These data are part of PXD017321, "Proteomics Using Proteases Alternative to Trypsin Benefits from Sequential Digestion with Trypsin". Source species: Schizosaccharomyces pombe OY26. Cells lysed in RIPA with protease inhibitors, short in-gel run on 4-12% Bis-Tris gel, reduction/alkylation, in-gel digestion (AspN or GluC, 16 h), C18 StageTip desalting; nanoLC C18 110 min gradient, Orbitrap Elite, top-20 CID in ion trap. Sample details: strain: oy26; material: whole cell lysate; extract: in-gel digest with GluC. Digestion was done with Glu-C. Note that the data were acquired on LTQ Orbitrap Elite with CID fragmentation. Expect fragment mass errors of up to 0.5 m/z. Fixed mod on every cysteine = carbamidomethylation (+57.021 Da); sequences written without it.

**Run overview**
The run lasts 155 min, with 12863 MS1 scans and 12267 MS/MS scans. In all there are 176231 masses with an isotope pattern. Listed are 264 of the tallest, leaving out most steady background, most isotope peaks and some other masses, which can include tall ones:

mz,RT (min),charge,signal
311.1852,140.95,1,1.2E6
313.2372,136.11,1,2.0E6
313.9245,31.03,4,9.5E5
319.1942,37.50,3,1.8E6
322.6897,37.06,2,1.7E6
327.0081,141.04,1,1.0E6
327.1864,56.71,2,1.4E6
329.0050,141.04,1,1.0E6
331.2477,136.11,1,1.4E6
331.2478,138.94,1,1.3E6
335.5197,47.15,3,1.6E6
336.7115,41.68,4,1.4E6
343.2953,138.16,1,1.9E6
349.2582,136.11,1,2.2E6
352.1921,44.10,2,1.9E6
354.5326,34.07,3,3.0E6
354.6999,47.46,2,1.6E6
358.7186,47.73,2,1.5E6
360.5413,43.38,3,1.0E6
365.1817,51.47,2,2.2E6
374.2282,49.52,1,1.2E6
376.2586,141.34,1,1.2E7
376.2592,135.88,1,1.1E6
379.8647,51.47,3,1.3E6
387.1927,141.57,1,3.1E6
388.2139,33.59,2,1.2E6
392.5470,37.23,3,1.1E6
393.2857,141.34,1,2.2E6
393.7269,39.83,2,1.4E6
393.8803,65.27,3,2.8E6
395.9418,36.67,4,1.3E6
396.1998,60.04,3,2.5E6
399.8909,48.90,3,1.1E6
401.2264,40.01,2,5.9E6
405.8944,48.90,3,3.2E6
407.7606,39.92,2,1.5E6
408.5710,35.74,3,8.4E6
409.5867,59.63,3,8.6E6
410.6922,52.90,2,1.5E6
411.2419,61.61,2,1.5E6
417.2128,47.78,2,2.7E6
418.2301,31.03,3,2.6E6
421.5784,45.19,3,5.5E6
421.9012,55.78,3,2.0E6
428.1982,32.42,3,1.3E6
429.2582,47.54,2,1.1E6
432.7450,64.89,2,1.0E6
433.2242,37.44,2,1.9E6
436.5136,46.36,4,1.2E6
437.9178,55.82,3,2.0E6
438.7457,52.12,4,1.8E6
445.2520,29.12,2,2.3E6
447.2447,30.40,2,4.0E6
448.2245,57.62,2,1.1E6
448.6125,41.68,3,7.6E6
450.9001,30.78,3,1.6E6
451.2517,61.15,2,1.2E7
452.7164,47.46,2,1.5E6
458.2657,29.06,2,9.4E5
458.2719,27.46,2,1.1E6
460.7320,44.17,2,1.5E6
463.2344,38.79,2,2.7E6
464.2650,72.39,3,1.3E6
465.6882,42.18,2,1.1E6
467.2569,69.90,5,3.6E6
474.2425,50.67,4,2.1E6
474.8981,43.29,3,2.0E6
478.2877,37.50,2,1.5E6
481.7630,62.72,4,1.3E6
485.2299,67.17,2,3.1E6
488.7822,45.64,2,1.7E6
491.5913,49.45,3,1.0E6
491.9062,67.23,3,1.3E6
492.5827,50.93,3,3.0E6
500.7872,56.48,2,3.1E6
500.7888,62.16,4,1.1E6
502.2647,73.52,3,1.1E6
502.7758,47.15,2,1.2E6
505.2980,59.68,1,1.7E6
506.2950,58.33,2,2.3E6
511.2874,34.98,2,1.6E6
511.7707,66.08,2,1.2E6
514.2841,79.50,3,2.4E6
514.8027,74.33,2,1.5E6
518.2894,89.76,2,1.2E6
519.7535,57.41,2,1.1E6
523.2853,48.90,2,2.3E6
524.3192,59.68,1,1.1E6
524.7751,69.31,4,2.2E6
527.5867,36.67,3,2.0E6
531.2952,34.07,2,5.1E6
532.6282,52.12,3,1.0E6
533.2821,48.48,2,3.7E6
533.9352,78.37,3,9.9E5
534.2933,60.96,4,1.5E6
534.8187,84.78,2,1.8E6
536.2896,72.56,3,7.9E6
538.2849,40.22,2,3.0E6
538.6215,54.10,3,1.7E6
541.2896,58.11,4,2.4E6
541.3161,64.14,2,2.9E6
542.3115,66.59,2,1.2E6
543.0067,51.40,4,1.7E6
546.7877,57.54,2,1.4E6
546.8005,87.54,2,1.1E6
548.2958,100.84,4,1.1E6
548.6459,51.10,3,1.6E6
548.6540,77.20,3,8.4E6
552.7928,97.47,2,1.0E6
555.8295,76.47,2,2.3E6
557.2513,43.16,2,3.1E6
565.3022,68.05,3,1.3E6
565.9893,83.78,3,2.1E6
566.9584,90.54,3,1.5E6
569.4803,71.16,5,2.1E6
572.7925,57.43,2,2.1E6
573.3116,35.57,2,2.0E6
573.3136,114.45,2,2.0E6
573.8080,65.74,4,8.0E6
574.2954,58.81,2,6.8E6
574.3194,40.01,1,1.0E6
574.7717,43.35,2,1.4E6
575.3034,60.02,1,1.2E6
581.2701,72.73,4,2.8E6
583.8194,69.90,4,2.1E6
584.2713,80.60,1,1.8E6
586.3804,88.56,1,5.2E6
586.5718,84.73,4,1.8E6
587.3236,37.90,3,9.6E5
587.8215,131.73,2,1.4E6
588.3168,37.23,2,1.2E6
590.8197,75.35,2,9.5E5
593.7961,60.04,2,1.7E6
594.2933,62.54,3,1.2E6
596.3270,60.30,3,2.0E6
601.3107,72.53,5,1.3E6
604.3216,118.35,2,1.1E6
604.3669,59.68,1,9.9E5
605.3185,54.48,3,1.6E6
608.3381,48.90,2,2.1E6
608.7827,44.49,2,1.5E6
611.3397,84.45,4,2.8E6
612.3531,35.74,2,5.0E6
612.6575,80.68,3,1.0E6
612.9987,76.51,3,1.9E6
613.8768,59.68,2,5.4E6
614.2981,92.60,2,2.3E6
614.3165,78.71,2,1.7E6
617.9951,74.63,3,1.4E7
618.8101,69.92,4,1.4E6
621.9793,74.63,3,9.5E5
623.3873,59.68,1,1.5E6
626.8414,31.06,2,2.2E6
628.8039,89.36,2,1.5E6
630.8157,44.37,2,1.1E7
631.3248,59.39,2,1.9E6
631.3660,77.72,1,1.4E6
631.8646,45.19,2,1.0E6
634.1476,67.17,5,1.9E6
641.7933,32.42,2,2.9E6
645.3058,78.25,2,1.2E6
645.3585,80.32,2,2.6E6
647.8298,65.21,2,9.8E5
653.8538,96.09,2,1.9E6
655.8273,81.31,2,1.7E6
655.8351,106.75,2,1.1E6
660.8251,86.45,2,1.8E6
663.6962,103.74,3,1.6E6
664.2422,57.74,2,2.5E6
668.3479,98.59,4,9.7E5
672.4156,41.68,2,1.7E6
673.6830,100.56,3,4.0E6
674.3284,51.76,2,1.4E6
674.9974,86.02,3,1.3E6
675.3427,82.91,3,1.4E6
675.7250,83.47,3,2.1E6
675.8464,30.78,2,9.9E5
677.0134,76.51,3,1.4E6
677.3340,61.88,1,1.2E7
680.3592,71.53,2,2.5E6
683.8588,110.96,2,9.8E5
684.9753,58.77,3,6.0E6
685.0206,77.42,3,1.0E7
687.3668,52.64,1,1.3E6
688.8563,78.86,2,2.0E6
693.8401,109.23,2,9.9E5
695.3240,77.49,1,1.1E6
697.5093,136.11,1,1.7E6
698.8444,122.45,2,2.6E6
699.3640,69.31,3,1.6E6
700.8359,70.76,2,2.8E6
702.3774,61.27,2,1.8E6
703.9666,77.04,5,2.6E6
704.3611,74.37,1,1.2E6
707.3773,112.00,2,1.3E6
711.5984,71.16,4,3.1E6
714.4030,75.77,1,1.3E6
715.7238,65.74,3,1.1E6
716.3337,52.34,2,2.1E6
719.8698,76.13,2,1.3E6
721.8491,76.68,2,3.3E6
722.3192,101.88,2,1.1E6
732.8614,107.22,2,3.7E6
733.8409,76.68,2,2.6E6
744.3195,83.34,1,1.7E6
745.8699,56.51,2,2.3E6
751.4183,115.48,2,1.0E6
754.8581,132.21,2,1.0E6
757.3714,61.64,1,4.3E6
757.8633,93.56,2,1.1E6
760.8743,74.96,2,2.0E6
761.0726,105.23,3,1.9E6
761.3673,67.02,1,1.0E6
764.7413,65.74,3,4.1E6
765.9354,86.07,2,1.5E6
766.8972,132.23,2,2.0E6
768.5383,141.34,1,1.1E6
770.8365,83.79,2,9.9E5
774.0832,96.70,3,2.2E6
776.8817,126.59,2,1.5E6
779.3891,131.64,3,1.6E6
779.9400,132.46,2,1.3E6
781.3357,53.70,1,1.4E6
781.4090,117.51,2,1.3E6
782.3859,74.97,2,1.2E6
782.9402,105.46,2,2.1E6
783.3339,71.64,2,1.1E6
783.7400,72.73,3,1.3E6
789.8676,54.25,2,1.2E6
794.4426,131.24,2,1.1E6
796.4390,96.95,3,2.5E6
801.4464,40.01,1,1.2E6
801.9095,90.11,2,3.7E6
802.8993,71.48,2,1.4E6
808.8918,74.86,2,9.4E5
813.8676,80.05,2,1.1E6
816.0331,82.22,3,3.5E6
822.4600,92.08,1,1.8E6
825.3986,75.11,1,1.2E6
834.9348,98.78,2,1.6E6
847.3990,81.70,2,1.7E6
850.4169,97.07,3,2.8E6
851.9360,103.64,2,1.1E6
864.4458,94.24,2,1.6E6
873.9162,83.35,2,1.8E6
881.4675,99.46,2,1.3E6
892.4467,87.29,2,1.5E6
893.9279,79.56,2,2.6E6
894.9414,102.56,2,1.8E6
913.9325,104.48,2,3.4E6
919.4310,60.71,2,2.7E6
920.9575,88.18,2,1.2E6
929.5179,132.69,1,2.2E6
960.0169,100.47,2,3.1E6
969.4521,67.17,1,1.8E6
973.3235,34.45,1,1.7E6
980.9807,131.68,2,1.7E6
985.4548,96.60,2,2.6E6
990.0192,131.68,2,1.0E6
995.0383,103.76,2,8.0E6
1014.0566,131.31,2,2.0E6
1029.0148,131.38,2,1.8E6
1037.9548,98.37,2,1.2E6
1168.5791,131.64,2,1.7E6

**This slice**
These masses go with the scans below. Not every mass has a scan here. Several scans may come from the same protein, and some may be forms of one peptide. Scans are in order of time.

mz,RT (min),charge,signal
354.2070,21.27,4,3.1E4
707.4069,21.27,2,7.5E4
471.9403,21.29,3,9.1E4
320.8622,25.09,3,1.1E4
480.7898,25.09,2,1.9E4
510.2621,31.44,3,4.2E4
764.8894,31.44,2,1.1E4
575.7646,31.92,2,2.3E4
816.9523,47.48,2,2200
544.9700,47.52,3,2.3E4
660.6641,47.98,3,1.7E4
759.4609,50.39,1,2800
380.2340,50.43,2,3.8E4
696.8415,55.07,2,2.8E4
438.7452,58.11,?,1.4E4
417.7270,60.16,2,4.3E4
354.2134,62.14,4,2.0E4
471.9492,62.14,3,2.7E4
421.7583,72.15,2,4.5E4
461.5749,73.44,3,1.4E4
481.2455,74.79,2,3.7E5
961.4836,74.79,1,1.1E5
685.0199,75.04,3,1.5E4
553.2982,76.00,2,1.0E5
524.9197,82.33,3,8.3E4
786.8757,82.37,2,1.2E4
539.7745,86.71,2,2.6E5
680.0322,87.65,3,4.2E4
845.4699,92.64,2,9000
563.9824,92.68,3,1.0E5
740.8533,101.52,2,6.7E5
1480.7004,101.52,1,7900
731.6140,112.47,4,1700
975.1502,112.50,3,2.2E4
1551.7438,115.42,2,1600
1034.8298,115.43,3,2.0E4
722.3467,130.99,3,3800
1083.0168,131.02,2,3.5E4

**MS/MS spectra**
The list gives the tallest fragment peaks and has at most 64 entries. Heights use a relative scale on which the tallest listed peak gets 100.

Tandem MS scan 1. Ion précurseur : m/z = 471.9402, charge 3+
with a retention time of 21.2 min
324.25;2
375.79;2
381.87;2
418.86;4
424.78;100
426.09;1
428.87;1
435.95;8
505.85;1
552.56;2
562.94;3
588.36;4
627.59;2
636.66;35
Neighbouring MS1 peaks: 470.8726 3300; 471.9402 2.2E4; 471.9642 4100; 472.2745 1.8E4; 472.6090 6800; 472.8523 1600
Identified fragments: y5(2+) (324.25), y9(2+) (552.56), y11(2+) (636.66), y11-H2O(2+) (627.59)
Interpretation: AAPAKKAEKKKDE
Estimated confidence: probable
Protein: Elongation factor 1-gamma (tef3, P40921)

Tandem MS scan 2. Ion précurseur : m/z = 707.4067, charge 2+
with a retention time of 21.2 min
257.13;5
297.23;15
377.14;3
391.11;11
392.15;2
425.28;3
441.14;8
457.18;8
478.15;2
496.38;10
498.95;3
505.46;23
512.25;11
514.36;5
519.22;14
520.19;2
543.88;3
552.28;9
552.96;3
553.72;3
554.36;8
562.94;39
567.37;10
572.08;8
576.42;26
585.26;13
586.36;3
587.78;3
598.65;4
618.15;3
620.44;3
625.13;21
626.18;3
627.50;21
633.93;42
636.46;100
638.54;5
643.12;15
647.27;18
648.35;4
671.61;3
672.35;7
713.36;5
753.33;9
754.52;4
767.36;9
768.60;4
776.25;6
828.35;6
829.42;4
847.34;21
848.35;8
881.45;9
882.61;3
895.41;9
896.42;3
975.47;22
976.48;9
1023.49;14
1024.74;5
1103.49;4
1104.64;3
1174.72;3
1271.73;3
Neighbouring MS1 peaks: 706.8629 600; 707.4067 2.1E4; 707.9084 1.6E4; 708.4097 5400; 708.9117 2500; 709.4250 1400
Identified fragments: y3 (391.11), y4 (519.22), y5 (647.27), y6 (776.25), y7 (847.34), y8 (975.47), y9 (1103.49), y9(2+) (552.28), y10 (1174.72), y10(2+) (587.78), y11 (1271.73), y11(2+) (636.46), b6 (567.37), b8 (767.36), b9 (895.41), b10 (1023.49), b10(2+) (512.25), b11(2+) (576.42), b12(2+) (633.93), y11-H2O(2+) (627.50), b7-H2O (620.44), y3 iso1 (392.15), y4 iso1 (520.19), y5 iso1 (648.35), y7 iso1 (848.35), b9 iso1 (896.42), y8 iso1 (976.48), y9 iso1 (1104.64)
Interpretation: AAPAKKAEKKKDE
Estimated confidence: secure
Protein: Elongation factor 1-gamma (tef3, P40921)

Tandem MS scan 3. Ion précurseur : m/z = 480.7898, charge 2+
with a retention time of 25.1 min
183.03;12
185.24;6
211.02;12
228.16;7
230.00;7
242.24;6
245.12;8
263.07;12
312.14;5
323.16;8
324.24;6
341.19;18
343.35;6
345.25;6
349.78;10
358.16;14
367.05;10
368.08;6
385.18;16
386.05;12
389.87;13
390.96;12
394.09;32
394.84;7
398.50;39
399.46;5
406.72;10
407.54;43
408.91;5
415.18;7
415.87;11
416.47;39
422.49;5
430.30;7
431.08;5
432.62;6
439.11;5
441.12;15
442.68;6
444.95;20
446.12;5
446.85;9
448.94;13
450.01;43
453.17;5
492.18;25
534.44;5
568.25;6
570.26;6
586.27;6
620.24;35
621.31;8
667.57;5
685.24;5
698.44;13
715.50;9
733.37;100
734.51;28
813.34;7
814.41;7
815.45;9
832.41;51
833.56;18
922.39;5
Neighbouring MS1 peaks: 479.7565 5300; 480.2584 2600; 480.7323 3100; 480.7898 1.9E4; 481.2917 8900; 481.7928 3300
Identified fragments: y2 (263.07), y4 (492.18), y5 (620.24), y6 (733.37), y7 (832.41), b2 (228.16), b3 (341.19), b5 (570.26), b6 (698.44), b6(2+) (349.78), b7 (813.34), y6-H2O(2+) (358.16), y7-H2O (814.41), b2-NH3 (211.02), b3-H2O (323.16), y5 iso1 (621.31), y6 iso1 (734.51), y7 iso1 (833.56)
Interpretation: KVLKTKDE
Estimated confidence: secure
Protein: 26S proteasome regulatory subunit 4 homolog (mts2, P36612)

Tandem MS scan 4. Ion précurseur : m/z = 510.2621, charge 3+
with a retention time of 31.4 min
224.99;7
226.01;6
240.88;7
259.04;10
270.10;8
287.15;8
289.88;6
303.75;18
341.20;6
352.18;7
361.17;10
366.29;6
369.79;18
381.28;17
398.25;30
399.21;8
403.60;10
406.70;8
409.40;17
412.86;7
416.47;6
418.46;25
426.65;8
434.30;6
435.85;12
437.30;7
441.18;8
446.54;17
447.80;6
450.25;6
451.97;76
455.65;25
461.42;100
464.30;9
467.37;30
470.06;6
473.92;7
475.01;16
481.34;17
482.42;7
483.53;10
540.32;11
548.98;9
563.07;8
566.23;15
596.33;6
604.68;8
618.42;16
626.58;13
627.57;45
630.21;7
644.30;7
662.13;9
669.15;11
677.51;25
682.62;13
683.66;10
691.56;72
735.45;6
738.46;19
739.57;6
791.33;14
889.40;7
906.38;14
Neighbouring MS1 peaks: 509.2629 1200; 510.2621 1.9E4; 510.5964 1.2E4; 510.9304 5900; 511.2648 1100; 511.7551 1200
Identified fragments: y5 (662.13), y6 (791.33), y7 (906.38), y9(2+) (566.23), y10(2+) (630.21), b2 (270.10), b3 (398.25), b6 (738.46), b6(2+) (369.79), b7(2+) (434.30), b9(2+) (563.07), b10(3+) (418.46), b11(2+) (691.56), b11(3+) (461.42), y2-H2O (259.04), y5-H2O (644.30), b3-NH3 (381.28), a4 (467.37), b3 iso1 (399.21), b6 iso1 (739.57)
Interpretation: RLKPQDERTQEE
Estimated confidence: secure
Protein: 26S proteasome regulatory subunit 4 homolog (mts2, P36612)

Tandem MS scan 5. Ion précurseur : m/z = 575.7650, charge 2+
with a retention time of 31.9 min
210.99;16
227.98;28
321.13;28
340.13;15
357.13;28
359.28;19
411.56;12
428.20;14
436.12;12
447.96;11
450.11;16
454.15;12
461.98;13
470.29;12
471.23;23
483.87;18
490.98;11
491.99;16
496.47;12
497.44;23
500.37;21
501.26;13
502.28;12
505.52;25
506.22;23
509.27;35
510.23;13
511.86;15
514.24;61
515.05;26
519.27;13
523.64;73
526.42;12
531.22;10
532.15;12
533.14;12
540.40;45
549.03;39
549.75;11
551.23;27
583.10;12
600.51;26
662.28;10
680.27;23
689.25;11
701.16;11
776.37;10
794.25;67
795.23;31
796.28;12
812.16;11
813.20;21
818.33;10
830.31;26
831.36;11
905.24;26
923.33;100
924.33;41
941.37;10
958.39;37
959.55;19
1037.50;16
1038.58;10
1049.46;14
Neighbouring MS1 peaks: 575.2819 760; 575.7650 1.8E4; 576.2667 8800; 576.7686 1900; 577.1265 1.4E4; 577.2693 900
Identified fragments: y3 (321.13), y4 (450.11), y5 (551.23), y6 (680.27), y7 (794.25), y8 (923.33), y9 (1037.50), y9(2+) (519.27), b2 (227.98), b3 (357.13), b4 (471.23), b7 (830.31), b8 (958.39), y6-H2O (662.28), b2-NH3 (210.99), b3-NH3 (340.13), b4-NH3 (454.15), b8-NH3 (941.37), y7 iso1 (795.23), b7 iso1 (831.36), y8 iso1 (924.33), b8 iso1 (959.55), y9 iso1 (1038.58)
Interpretation: LNENETEKSS
Estimated confidence: secure
Protein: Uncharacterized protein C589.06c (SPAC589.06c, Q9HDZ8)

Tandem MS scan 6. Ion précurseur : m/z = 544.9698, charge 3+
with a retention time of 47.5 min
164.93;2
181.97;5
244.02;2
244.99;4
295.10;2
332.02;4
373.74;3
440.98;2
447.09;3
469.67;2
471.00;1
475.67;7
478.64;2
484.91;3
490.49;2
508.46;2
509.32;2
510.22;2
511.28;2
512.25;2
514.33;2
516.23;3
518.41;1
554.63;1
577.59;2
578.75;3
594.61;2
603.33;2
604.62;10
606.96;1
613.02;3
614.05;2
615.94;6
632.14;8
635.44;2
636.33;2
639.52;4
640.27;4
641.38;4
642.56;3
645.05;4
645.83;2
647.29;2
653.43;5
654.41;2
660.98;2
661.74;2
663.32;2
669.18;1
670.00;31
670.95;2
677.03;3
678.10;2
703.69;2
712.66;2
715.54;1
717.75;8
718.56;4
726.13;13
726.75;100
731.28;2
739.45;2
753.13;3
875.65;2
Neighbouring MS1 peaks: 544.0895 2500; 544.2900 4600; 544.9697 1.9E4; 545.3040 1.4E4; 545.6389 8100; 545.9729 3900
Identified fragments: y1 (181.97), y15(2+) (753.13), b12(2+) (613.02), b13(2+) (641.38), b14(2+) (670.00), b15(2+) (726.75), b13-H2O(2+) (632.14), b15-H2O(2+) or b15-NH3(2+) (717.75)
Interpretation: KVLKTKDEGGPAGGLY
Estimated confidence: secure
Protein: 26S proteasome regulatory subunit 4 homolog (mts2, P36612)

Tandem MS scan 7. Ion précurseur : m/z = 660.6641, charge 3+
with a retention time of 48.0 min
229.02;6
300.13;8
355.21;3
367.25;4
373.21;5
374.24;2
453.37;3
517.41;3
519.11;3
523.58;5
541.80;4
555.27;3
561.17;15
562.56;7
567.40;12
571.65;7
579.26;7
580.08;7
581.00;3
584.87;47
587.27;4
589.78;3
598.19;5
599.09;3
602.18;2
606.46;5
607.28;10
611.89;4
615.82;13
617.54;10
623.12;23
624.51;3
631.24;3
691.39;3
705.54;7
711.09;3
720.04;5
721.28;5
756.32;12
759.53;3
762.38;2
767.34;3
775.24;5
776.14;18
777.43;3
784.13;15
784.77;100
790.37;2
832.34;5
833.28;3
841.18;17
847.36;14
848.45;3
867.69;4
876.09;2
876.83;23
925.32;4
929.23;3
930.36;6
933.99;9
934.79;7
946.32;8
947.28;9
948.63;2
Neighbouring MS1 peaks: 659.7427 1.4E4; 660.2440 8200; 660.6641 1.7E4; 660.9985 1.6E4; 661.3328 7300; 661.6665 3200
Identified fragments: y5 (561.17), y8 (847.36), y13(2+) (756.32), y14(2+) (784.77), y15(2+) (841.18), y16(2+) (876.83), y16(3+) (584.87), y17(2+) (933.99), y17(3+) (623.12), b2 (229.02), b3 (300.13), b10(2+) (567.40), y6-NH3 (631.24), y7 or y14-NH3(2+) (776.14), y8 iso1 (848.45)
Interpretation: IDAIGTKRYDAQSGAERE
Estimated confidence: secure
Protein: 26S proteasome regulatory subunit 4 homolog (mts2, P36612)

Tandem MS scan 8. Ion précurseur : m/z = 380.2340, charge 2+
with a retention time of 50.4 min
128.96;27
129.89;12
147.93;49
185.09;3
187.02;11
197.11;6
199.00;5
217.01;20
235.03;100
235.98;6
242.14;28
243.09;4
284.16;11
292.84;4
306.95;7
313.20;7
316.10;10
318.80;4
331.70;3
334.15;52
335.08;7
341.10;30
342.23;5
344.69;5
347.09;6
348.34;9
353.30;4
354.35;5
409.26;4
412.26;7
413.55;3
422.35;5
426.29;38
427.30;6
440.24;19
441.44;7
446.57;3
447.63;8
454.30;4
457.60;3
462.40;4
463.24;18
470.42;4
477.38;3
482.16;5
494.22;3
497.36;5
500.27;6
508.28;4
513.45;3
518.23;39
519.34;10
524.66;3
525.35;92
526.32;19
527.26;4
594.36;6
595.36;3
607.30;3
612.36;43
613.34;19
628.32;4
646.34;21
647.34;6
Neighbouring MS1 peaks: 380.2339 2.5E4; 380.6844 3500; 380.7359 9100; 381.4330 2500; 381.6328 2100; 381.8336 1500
Identified fragments: y1 (147.93), y2 (235.03), y3 (334.15), y5 (518.23), y6 (646.34), b2 (242.14), b3 (313.20), b4 (426.29), b5 (525.35), b6 (612.36), y2-H2O (217.01), y3-H2O (316.10), y5-H2O (500.27), y6-H2O (628.32), b4-NH3 (409.26), b5-NH3 (508.28), b6-H2O (594.36), a5 (497.36), b4 iso1 (427.30), y5 iso1 (519.34), b5 iso1 (526.32), b6 iso1 (613.34), y6 iso1 (647.34)
Interpretation: IKAIVSE
Estimated confidence: secure
Protein: 26S proteasome regulatory subunit 4 homolog (mts2, P36612)

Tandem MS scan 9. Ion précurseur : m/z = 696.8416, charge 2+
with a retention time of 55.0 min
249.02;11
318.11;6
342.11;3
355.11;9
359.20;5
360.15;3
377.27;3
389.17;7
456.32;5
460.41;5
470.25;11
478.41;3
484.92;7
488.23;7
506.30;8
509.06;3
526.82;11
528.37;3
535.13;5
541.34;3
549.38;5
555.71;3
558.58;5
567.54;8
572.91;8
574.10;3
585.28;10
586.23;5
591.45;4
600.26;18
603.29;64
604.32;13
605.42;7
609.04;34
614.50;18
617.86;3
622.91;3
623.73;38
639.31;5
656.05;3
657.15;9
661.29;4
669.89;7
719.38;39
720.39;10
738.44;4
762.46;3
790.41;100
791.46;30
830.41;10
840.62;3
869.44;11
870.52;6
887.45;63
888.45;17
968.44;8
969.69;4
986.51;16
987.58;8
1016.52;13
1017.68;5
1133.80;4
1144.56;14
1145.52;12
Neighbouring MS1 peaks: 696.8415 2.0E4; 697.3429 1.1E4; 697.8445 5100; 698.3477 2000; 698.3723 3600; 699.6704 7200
Identified fragments: none made
Interpretation: none found

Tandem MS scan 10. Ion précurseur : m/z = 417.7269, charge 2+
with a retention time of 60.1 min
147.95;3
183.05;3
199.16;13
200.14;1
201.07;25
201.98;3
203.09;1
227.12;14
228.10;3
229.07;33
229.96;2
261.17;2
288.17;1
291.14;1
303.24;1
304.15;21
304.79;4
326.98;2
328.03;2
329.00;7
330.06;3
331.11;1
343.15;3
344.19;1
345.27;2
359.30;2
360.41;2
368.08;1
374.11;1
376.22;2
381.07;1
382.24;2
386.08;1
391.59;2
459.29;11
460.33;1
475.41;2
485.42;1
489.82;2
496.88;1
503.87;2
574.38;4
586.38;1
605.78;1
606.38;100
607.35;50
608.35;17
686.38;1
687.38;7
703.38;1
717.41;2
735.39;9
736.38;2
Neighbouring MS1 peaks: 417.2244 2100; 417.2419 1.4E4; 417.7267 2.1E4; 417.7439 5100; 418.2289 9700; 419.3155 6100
Identified fragments: y3 (345.27), y4 (459.29), y5 (606.38), y5(2+) (304.15), y6 (735.39), b2 (229.07), b3 (376.22), y6-H2O (717.41), a2 (201.07), y4 iso1 (460.33), y5 iso1 (607.35), y6 iso1 (736.38)
Interpretation: VEFNRGL
Estimated confidence: probable
Protein: Sideroflexin fsf1 (fsf1, O13793)

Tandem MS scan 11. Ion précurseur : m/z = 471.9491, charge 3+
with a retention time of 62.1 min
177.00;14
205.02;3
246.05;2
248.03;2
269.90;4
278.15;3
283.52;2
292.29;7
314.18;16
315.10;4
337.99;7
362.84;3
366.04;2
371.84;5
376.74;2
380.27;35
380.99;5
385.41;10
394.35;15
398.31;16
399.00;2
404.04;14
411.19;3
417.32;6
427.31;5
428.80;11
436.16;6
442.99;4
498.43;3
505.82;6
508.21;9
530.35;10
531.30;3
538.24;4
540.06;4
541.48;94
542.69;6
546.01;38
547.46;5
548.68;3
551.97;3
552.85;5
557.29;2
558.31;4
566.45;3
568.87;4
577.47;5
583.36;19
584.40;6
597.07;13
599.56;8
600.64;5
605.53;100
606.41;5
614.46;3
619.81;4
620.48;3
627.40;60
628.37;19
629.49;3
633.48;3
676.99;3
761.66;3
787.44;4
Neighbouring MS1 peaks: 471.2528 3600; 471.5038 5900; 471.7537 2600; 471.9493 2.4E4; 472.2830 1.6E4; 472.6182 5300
Identified fragments: y3 (417.32), y4 (530.35), y5 (627.40), y5(2+) (314.18), y9(2+) (541.48), y10(2+) (605.53), b2 (205.02), b7 (787.44), b7(2+) (394.35), a2 (177.00), b7-H2O(2+) or b10(3+) (385.41), y10(3+) or b4 (404.04), y4 iso1 (531.30), y5 iso1 (628.37)
Interpretation: GFKARNLPIRIE
Estimated confidence: secure
Protein: Hexokinase-2 (hxk2, P50521)

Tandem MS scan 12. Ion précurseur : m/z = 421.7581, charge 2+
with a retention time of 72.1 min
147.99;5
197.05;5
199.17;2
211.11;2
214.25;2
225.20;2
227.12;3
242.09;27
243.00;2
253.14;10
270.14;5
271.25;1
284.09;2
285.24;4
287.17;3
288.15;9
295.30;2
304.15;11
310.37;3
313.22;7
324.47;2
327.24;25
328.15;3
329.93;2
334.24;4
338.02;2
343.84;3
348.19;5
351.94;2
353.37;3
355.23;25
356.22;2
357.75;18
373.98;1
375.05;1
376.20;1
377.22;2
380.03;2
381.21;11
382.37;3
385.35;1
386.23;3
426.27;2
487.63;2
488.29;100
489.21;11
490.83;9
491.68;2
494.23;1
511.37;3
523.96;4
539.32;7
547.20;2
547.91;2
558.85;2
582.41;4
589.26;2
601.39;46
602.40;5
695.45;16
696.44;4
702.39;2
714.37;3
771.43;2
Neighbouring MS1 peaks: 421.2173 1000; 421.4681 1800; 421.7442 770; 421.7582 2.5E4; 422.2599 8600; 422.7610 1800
Identified fragments: y1 (147.99), y2 (304.15), y4 (488.29), y5 (601.39), y6 (714.37), y6(2+) (357.75), y7(2+) (386.23), b3 (242.09), b4 (355.23), b5 (426.27), b6 (539.32), b7 (695.45), y2-NH3 (287.17), a4 (327.24), a6 (511.37), b4 iso1 (356.22), y4 iso1 (489.21), y5 iso1 (602.40)
Interpretation: AGLLALRE
Estimated confidence: secure
Protein: 26S proteasome regulatory subunit 4 homolog (mts2, P36612)

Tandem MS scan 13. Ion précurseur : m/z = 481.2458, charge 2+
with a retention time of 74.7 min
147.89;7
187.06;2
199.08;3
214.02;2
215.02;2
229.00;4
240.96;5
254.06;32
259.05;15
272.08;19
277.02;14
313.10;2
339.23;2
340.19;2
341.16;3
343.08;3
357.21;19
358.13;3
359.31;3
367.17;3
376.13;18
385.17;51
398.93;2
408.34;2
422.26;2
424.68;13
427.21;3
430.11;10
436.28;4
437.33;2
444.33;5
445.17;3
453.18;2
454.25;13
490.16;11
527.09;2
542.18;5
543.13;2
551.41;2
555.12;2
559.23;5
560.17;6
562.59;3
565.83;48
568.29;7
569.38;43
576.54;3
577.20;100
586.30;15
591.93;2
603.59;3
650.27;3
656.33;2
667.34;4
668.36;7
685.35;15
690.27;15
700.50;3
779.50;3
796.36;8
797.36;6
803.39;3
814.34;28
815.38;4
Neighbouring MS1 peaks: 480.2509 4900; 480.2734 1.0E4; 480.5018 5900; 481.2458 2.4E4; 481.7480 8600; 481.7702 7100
Identified fragments: y2 (277.02), y3 (376.13), y4 (490.16), y5 (577.20), y6 (690.27), y7 (803.39), b3 (272.08), b4 (385.17), b6 (586.30), b7 (685.35), b8 (814.34), y2-H2O (259.05), y5-H2O (559.23), y5-NH3 (560.17), b3-H2O (254.06), b4-H2O (367.17), b5-H2O (454.25), b6-H2O (568.29), b7-H2O (667.34), b7-NH3 (668.36), b8-H2O (796.36), a4 (357.21), b8 iso1 (815.38)
Interpretation: GTIISNVEE
Estimated confidence: secure
Protein: Large ribosomal subunit protein uL2C (rpl803, P0CT72)

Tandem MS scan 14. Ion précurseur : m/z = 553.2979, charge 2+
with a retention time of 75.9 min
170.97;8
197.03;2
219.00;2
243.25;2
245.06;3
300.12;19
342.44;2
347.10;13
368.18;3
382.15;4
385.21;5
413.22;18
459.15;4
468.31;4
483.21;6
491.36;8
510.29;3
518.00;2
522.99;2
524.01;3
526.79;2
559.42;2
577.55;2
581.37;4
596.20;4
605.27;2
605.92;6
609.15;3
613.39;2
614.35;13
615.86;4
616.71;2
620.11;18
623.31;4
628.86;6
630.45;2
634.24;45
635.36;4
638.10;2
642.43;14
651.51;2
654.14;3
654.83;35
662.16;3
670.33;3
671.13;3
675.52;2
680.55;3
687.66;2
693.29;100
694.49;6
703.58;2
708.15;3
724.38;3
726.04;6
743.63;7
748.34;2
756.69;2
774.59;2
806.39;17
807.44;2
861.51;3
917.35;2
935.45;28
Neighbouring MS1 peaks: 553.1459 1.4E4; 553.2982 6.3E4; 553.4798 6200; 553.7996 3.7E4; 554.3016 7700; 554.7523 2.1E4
Identified fragments: y2 (245.06), y3 (382.15), y4 (483.21), y5 (596.20), y6 (693.29), y6(2+) (347.10), y7 (806.39), y8 (935.45), y8(2+) (468.31), b2 (170.97), b3 (300.12), b4 (413.22), b5 (510.29), b6 (623.31), b7 (724.38), b8 (861.51), b6-H2O (605.27), a4 (385.21), y7 iso1 (807.44)
Interpretation: AVELPLTHPE
Estimated confidence: secure
Protein: 26S proteasome regulatory subunit 4 homolog (mts2, P36612)

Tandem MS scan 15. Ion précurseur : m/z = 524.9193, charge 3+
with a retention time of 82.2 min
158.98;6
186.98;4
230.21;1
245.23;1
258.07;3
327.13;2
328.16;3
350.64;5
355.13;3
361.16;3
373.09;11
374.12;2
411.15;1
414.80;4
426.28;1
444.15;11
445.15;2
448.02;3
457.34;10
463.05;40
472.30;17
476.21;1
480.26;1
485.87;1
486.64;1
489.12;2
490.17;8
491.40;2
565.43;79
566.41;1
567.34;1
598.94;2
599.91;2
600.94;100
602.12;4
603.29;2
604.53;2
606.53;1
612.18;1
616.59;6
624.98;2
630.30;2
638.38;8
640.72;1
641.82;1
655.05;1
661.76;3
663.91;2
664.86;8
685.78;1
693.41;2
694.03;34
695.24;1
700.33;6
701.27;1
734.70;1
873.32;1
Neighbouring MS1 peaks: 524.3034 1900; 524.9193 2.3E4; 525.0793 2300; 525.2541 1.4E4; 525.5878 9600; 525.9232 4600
Identified fragments: y3 (361.16), y4 (490.17), y6 (700.33), y6(2+) (350.64), y7(2+) (414.80), y8(2+) (472.30), y9(2+) (565.43), y10(2+) (600.94), y11(2+) (694.03), y11(3+) (463.05), b2 (186.98), b3 (373.09), b4 (444.15), b5 (630.30), b3-H2O (355.13), y11-NH3(3+) or y11-H2O(3+) (457.34), b3 iso1 (374.12), b4 iso1 (445.15), y6 iso1 (701.27)
Interpretation: DAWAWDKPIEGRE
Estimated confidence: secure
Protein: Elongation factor 1-gamma (tef3, P40921)

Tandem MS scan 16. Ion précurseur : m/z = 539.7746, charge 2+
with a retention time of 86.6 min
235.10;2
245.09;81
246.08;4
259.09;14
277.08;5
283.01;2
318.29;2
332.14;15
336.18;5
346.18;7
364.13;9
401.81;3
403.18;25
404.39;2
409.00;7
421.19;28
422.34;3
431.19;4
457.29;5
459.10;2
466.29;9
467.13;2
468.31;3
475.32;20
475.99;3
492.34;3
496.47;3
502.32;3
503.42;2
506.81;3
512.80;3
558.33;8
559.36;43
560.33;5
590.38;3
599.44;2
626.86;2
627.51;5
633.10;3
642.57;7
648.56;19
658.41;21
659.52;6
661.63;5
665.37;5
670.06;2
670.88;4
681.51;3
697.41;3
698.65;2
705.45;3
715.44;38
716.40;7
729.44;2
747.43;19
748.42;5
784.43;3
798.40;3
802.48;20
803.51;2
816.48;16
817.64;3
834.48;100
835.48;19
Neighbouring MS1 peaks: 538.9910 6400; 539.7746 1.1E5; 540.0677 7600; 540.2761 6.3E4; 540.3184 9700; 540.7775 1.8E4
Identified fragments: y2 (245.09), y3 (332.14), y4 (431.19), y5 (559.36), y6 (658.41), y7 (715.44), y8 (802.48), y9(2+) (475.32), b2 (277.08), b3 (364.13), b4 (421.19), b7 (747.43), b8 (834.48), y7-H2O (697.41), y8-H2O (784.43), b2-H2O (259.09), b3-H2O (346.18), b4-H2O (403.18), b5-H2O (502.32), b7-H2O (729.44), b8-H2O (816.48), a3 (336.18), b9(2+) or y9-H2O(2+) (466.29), b4 iso1 (422.34), y5 iso1 (560.33), y6 iso1 (659.52), y7 iso1 (716.40), b7 iso1 (748.42), y8 iso1 (803.51), b8-H2O iso1 (817.64), b8 iso1 (835.48)
Interpretation: (+42.01)-SFSGVKVSPE
Estimated confidence: secure
Protein: Cofilin (cof1, P78929)

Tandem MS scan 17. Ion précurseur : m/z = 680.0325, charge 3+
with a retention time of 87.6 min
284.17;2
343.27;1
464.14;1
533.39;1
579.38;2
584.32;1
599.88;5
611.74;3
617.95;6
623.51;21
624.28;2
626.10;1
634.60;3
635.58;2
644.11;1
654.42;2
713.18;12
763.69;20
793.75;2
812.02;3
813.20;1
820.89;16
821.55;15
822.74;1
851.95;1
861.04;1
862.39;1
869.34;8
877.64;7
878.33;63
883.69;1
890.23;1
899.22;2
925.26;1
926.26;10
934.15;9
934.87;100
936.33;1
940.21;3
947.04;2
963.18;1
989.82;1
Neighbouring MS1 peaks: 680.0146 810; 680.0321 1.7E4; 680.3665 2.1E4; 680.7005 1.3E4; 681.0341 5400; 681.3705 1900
Identified fragments: y13(2+) (713.18), y14(2+) (763.69), y15(2+) (820.89), y16(2+) (878.33), y17(2+) (934.87), y17(3+) (623.51), y12-H2O(2+) (654.42), y15-H2O(2+) (812.02), y16-H2O(2+) or y16-NH3(2+) (869.34)
Interpretation: AVINDTVGTLVTRAYTSKE
Estimated confidence: probable
Protein: Hexokinase-2 (hxk2, P50521)

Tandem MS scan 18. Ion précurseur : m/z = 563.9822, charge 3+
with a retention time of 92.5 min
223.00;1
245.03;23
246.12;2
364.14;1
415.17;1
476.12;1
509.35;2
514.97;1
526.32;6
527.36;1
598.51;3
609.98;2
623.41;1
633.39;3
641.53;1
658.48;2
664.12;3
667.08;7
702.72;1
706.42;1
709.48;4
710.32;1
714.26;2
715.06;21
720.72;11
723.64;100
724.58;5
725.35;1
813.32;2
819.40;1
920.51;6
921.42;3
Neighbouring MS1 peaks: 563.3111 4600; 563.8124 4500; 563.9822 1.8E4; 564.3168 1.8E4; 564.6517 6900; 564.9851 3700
Identified fragments: y2 (245.03), y11(2+) (664.12), y12(2+) (720.72), b5 (633.39), b7 (920.51), b11(2+) (667.08), b12(2+) (723.64), y10-H2O(2+) (598.51), b7 iso1 (921.42)
Interpretation: SYLLRWTKGLNIPE
Estimated confidence: secure
Protein: Hexokinase-2 (hxk2, P50521)

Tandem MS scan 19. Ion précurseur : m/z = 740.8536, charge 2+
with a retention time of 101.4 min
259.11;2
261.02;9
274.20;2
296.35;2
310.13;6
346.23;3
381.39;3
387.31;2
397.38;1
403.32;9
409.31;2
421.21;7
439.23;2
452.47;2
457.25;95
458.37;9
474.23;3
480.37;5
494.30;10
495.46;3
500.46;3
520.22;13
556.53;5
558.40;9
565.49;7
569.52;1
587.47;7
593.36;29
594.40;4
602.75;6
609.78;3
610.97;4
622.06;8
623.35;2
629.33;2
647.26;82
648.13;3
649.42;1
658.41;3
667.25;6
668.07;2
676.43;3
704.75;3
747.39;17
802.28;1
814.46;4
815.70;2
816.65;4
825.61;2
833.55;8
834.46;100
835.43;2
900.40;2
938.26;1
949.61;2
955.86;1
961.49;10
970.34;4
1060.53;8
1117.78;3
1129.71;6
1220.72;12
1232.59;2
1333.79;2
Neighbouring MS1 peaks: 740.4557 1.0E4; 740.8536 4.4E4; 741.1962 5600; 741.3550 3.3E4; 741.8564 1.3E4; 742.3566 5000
Against scan 16, the neutral mass is about 402.16 Da heavier. Shared peaks include scan 16's b7 and b8. Moved by the same mass, divided by the ion's charge: that scan's y2 to 647.26 (y5 here), y4 to 833.55 (y7 here), y5 to 961.49 (y8 here), y9(2+) to 676.43 (y12(2+) here).
Identified fragments: y2 (261.02), y5 (647.26), y7 (833.55), y8 (961.49), y12(2+) (676.43), b5 (520.22), b7 (747.39), b8 (834.46), b11 (1220.72), b2-H2O (259.11), b3-H2O (346.23), b9-H2O(2+) (457.25), y3-H2O or b4-H2O (403.32), y5 iso1 (648.13), b8 iso1 (835.43)
Interpretation: (+42.01)-SFSGVKVSPECLE
Estimated confidence: secure
Protein: Cofilin (cof1, P78929)

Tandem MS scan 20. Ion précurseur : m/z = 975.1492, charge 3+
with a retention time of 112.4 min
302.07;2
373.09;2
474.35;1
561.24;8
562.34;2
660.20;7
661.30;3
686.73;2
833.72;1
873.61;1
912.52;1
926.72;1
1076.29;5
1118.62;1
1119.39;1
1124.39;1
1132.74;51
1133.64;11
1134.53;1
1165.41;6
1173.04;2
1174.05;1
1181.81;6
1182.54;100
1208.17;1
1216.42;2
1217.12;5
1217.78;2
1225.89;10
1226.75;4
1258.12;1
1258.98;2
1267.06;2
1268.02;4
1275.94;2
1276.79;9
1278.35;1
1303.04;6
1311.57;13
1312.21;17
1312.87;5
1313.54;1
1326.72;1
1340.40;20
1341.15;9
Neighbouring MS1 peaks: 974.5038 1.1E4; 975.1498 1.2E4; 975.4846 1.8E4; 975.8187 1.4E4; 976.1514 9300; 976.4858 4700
Identified fragments: y3 (302.07), y4 (373.09), y6 (561.24), y7 (660.20), b20(2+) (1076.29), b21(2+) (1132.74), b22(2+) (1182.54), b23(2+) (1225.89), b24(2+) (1275.94), b25(2+) (1311.57), b26(2+) (1340.40), b22-H2O(2+) (1173.04), b24-H2O(2+) (1267.06), y6 iso1 (562.34), y7 iso1 (661.30)
Interpretation: IRGTPMSVGTLEEIIDDDHAIVSTAGPE
Estimated confidence: probable
Protein: 26S proteasome regulatory subunit 4 homolog (mts2, P36612)

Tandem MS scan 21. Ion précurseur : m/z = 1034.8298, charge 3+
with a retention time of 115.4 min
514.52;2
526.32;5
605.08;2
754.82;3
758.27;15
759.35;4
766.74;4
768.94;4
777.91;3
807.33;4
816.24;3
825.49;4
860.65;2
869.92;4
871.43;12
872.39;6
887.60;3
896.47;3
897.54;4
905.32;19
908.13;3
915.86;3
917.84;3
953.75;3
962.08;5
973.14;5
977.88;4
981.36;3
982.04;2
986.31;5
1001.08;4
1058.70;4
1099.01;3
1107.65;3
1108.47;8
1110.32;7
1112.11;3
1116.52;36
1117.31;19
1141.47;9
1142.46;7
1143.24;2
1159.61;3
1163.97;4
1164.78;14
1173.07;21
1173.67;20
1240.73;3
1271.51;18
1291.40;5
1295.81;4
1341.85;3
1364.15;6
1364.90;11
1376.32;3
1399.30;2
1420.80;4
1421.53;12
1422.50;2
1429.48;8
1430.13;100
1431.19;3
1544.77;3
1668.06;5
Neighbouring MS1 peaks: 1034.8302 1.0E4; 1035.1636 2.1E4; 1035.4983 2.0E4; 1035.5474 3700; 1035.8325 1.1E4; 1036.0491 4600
Identified fragments: y7 (758.27), y8 (871.43), y11 (1141.47), y12 (1240.73), y22(2+) (1159.61), y26(2+) (1376.32), b18(2+) (981.36), b21(2+) (1116.52), b22(2+) (1173.07), b24(2+) (1271.51), b26(2+) (1364.15), b27(2+) (1430.13), y7 iso1 (759.35), y8 iso1 (872.39), y11 iso1 (1142.46)
Interpretation: GMYTGQFVYCGKNAALTVGNVLPVGEMPE
Estimated confidence: probable
Protein: Large ribosomal subunit protein uL2C (rpl803, P0CT72)

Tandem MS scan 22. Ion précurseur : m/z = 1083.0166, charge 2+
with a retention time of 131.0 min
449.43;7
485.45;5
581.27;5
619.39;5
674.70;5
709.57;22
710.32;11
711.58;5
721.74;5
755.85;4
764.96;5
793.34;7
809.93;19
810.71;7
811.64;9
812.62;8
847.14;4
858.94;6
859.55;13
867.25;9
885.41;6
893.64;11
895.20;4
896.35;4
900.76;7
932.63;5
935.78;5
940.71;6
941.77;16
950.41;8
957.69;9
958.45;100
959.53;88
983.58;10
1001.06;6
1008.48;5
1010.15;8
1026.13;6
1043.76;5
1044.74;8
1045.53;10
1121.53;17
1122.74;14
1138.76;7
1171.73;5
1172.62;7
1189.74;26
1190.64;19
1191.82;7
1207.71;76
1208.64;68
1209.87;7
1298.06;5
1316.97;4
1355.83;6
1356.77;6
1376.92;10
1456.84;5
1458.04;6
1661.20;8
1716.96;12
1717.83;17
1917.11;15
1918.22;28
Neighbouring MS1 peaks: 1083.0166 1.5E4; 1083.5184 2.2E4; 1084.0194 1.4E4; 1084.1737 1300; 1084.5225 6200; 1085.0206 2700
Identified fragments: y4 (449.43), y9 (958.45), y10 (1121.53), y12 (1355.83), y13 (1456.84), b6 (709.57), b8 (957.69), b9 (1044.74), b10 (1207.71), b15 (1716.96), b17 (1917.11), b10-H2O (1189.74), b10-H2O iso1 (1190.64), y12 iso1 (1356.77)
Interpretation: YLPMGFTFSYPANQVSITE
Estimated confidence: probable
Protein: Hexokinase-2 (hxk2, P50521)

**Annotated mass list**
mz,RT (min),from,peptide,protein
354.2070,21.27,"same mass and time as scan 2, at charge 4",AAPAKKAEKKKDE,tef3
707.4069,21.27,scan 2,AAPAKKAEKKKDE,tef3
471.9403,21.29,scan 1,AAPAKKAEKKKDE,tef3
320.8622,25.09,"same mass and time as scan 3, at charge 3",KVLKTKDE,mts2
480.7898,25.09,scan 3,KVLKTKDE,mts2
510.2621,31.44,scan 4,RLKPQDERTQEE,mts2
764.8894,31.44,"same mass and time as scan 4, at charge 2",RLKPQDERTQEE,mts2
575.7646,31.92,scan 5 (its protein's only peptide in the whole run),LNENETEKSS,SPAC589.06c (rests on one peptide)
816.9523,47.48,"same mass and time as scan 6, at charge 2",KVLKTKDEGGPAGGLY,mts2
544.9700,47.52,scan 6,KVLKTKDEGGPAGGLY,mts2
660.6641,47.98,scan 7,IDAIGTKRYDAQSGAERE,mts2
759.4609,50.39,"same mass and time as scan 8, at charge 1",IKAIVSE,mts2
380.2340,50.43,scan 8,IKAIVSE,mts2
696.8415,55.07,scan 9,unknown,-
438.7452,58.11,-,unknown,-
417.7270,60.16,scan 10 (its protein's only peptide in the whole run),VEFNRGL,fsf1 (rests on one peptide)
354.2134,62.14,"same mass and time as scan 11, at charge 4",GFKARNLPIRIE,hxk2
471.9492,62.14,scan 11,GFKARNLPIRIE,hxk2
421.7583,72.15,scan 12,AGLLALRE,mts2
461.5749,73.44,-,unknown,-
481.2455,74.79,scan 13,GTIISNVEE,rpl803
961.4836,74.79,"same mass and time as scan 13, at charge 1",GTIISNVEE,rpl803
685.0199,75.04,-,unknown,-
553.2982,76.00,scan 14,AVELPLTHPE,mts2
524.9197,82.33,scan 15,DAWAWDKPIEGRE,tef3
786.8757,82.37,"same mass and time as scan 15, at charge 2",DAWAWDKPIEGRE,tef3
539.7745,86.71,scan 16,(+42.01)-SFSGVKVSPE,cof1
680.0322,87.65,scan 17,AVINDTVGTLVTRAYTSKE,hxk2
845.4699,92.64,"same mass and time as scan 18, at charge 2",SYLLRWTKGLNIPE,hxk2
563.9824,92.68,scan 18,SYLLRWTKGLNIPE,hxk2
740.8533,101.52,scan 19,(+42.01)-SFSGVKVSPECLE,cof1
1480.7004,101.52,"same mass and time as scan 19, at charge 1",(+42.01)-SFSGVKVSPECLE,cof1
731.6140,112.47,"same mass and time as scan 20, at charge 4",IRGTPMSVGTLEEIIDDDHAIVSTAGPE,mts2
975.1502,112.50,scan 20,IRGTPMSVGTLEEIIDDDHAIVSTAGPE,mts2
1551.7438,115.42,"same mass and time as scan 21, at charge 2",GMYTGQFVYCGKNAALTVGNVLPVGEMPE,rpl803
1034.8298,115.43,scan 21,GMYTGQFVYCGKNAALTVGNVLPVGEMPE,rpl803
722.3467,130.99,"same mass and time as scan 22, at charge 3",YLPMGFTFSYPANQVSITE,hxk2
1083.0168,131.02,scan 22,YLPMGFTFSYPANQVSITE,hxk2

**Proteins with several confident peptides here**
- Scans 1, 2 and 15: 2 peptides of Elongation factor 1-gamma (tef3, P40921). These scans cover residues 222-234 and 389-401 of its 409 residues.
- Scans 3, 4, 6, 7, 8, 12, 14 and 20: 8 peptides of 26S proteasome regulatory subunit 4 homolog (mts2, P36612). These scans cover residues 91-102, 109-136, 206-215, 293-310, 402-416 and 432-447 of its 448 residues.
- Scans 11, 17, 18 and 22: 4 peptides of Hexokinase-2 (hxk2, P50521). These scans cover residues 136-168 and 181-211 of its 455 residues.
- Scans 13 and 21: 2 peptides of Large ribosomal subunit protein uL2C (rpl803, P0CT72). These scans cover residues 80-117 of its 253 residues.
- Scans 16 and 19: 2 peptides of Cofilin (cof1, P78929). These scans cover residues 2-14 of its 137 residues.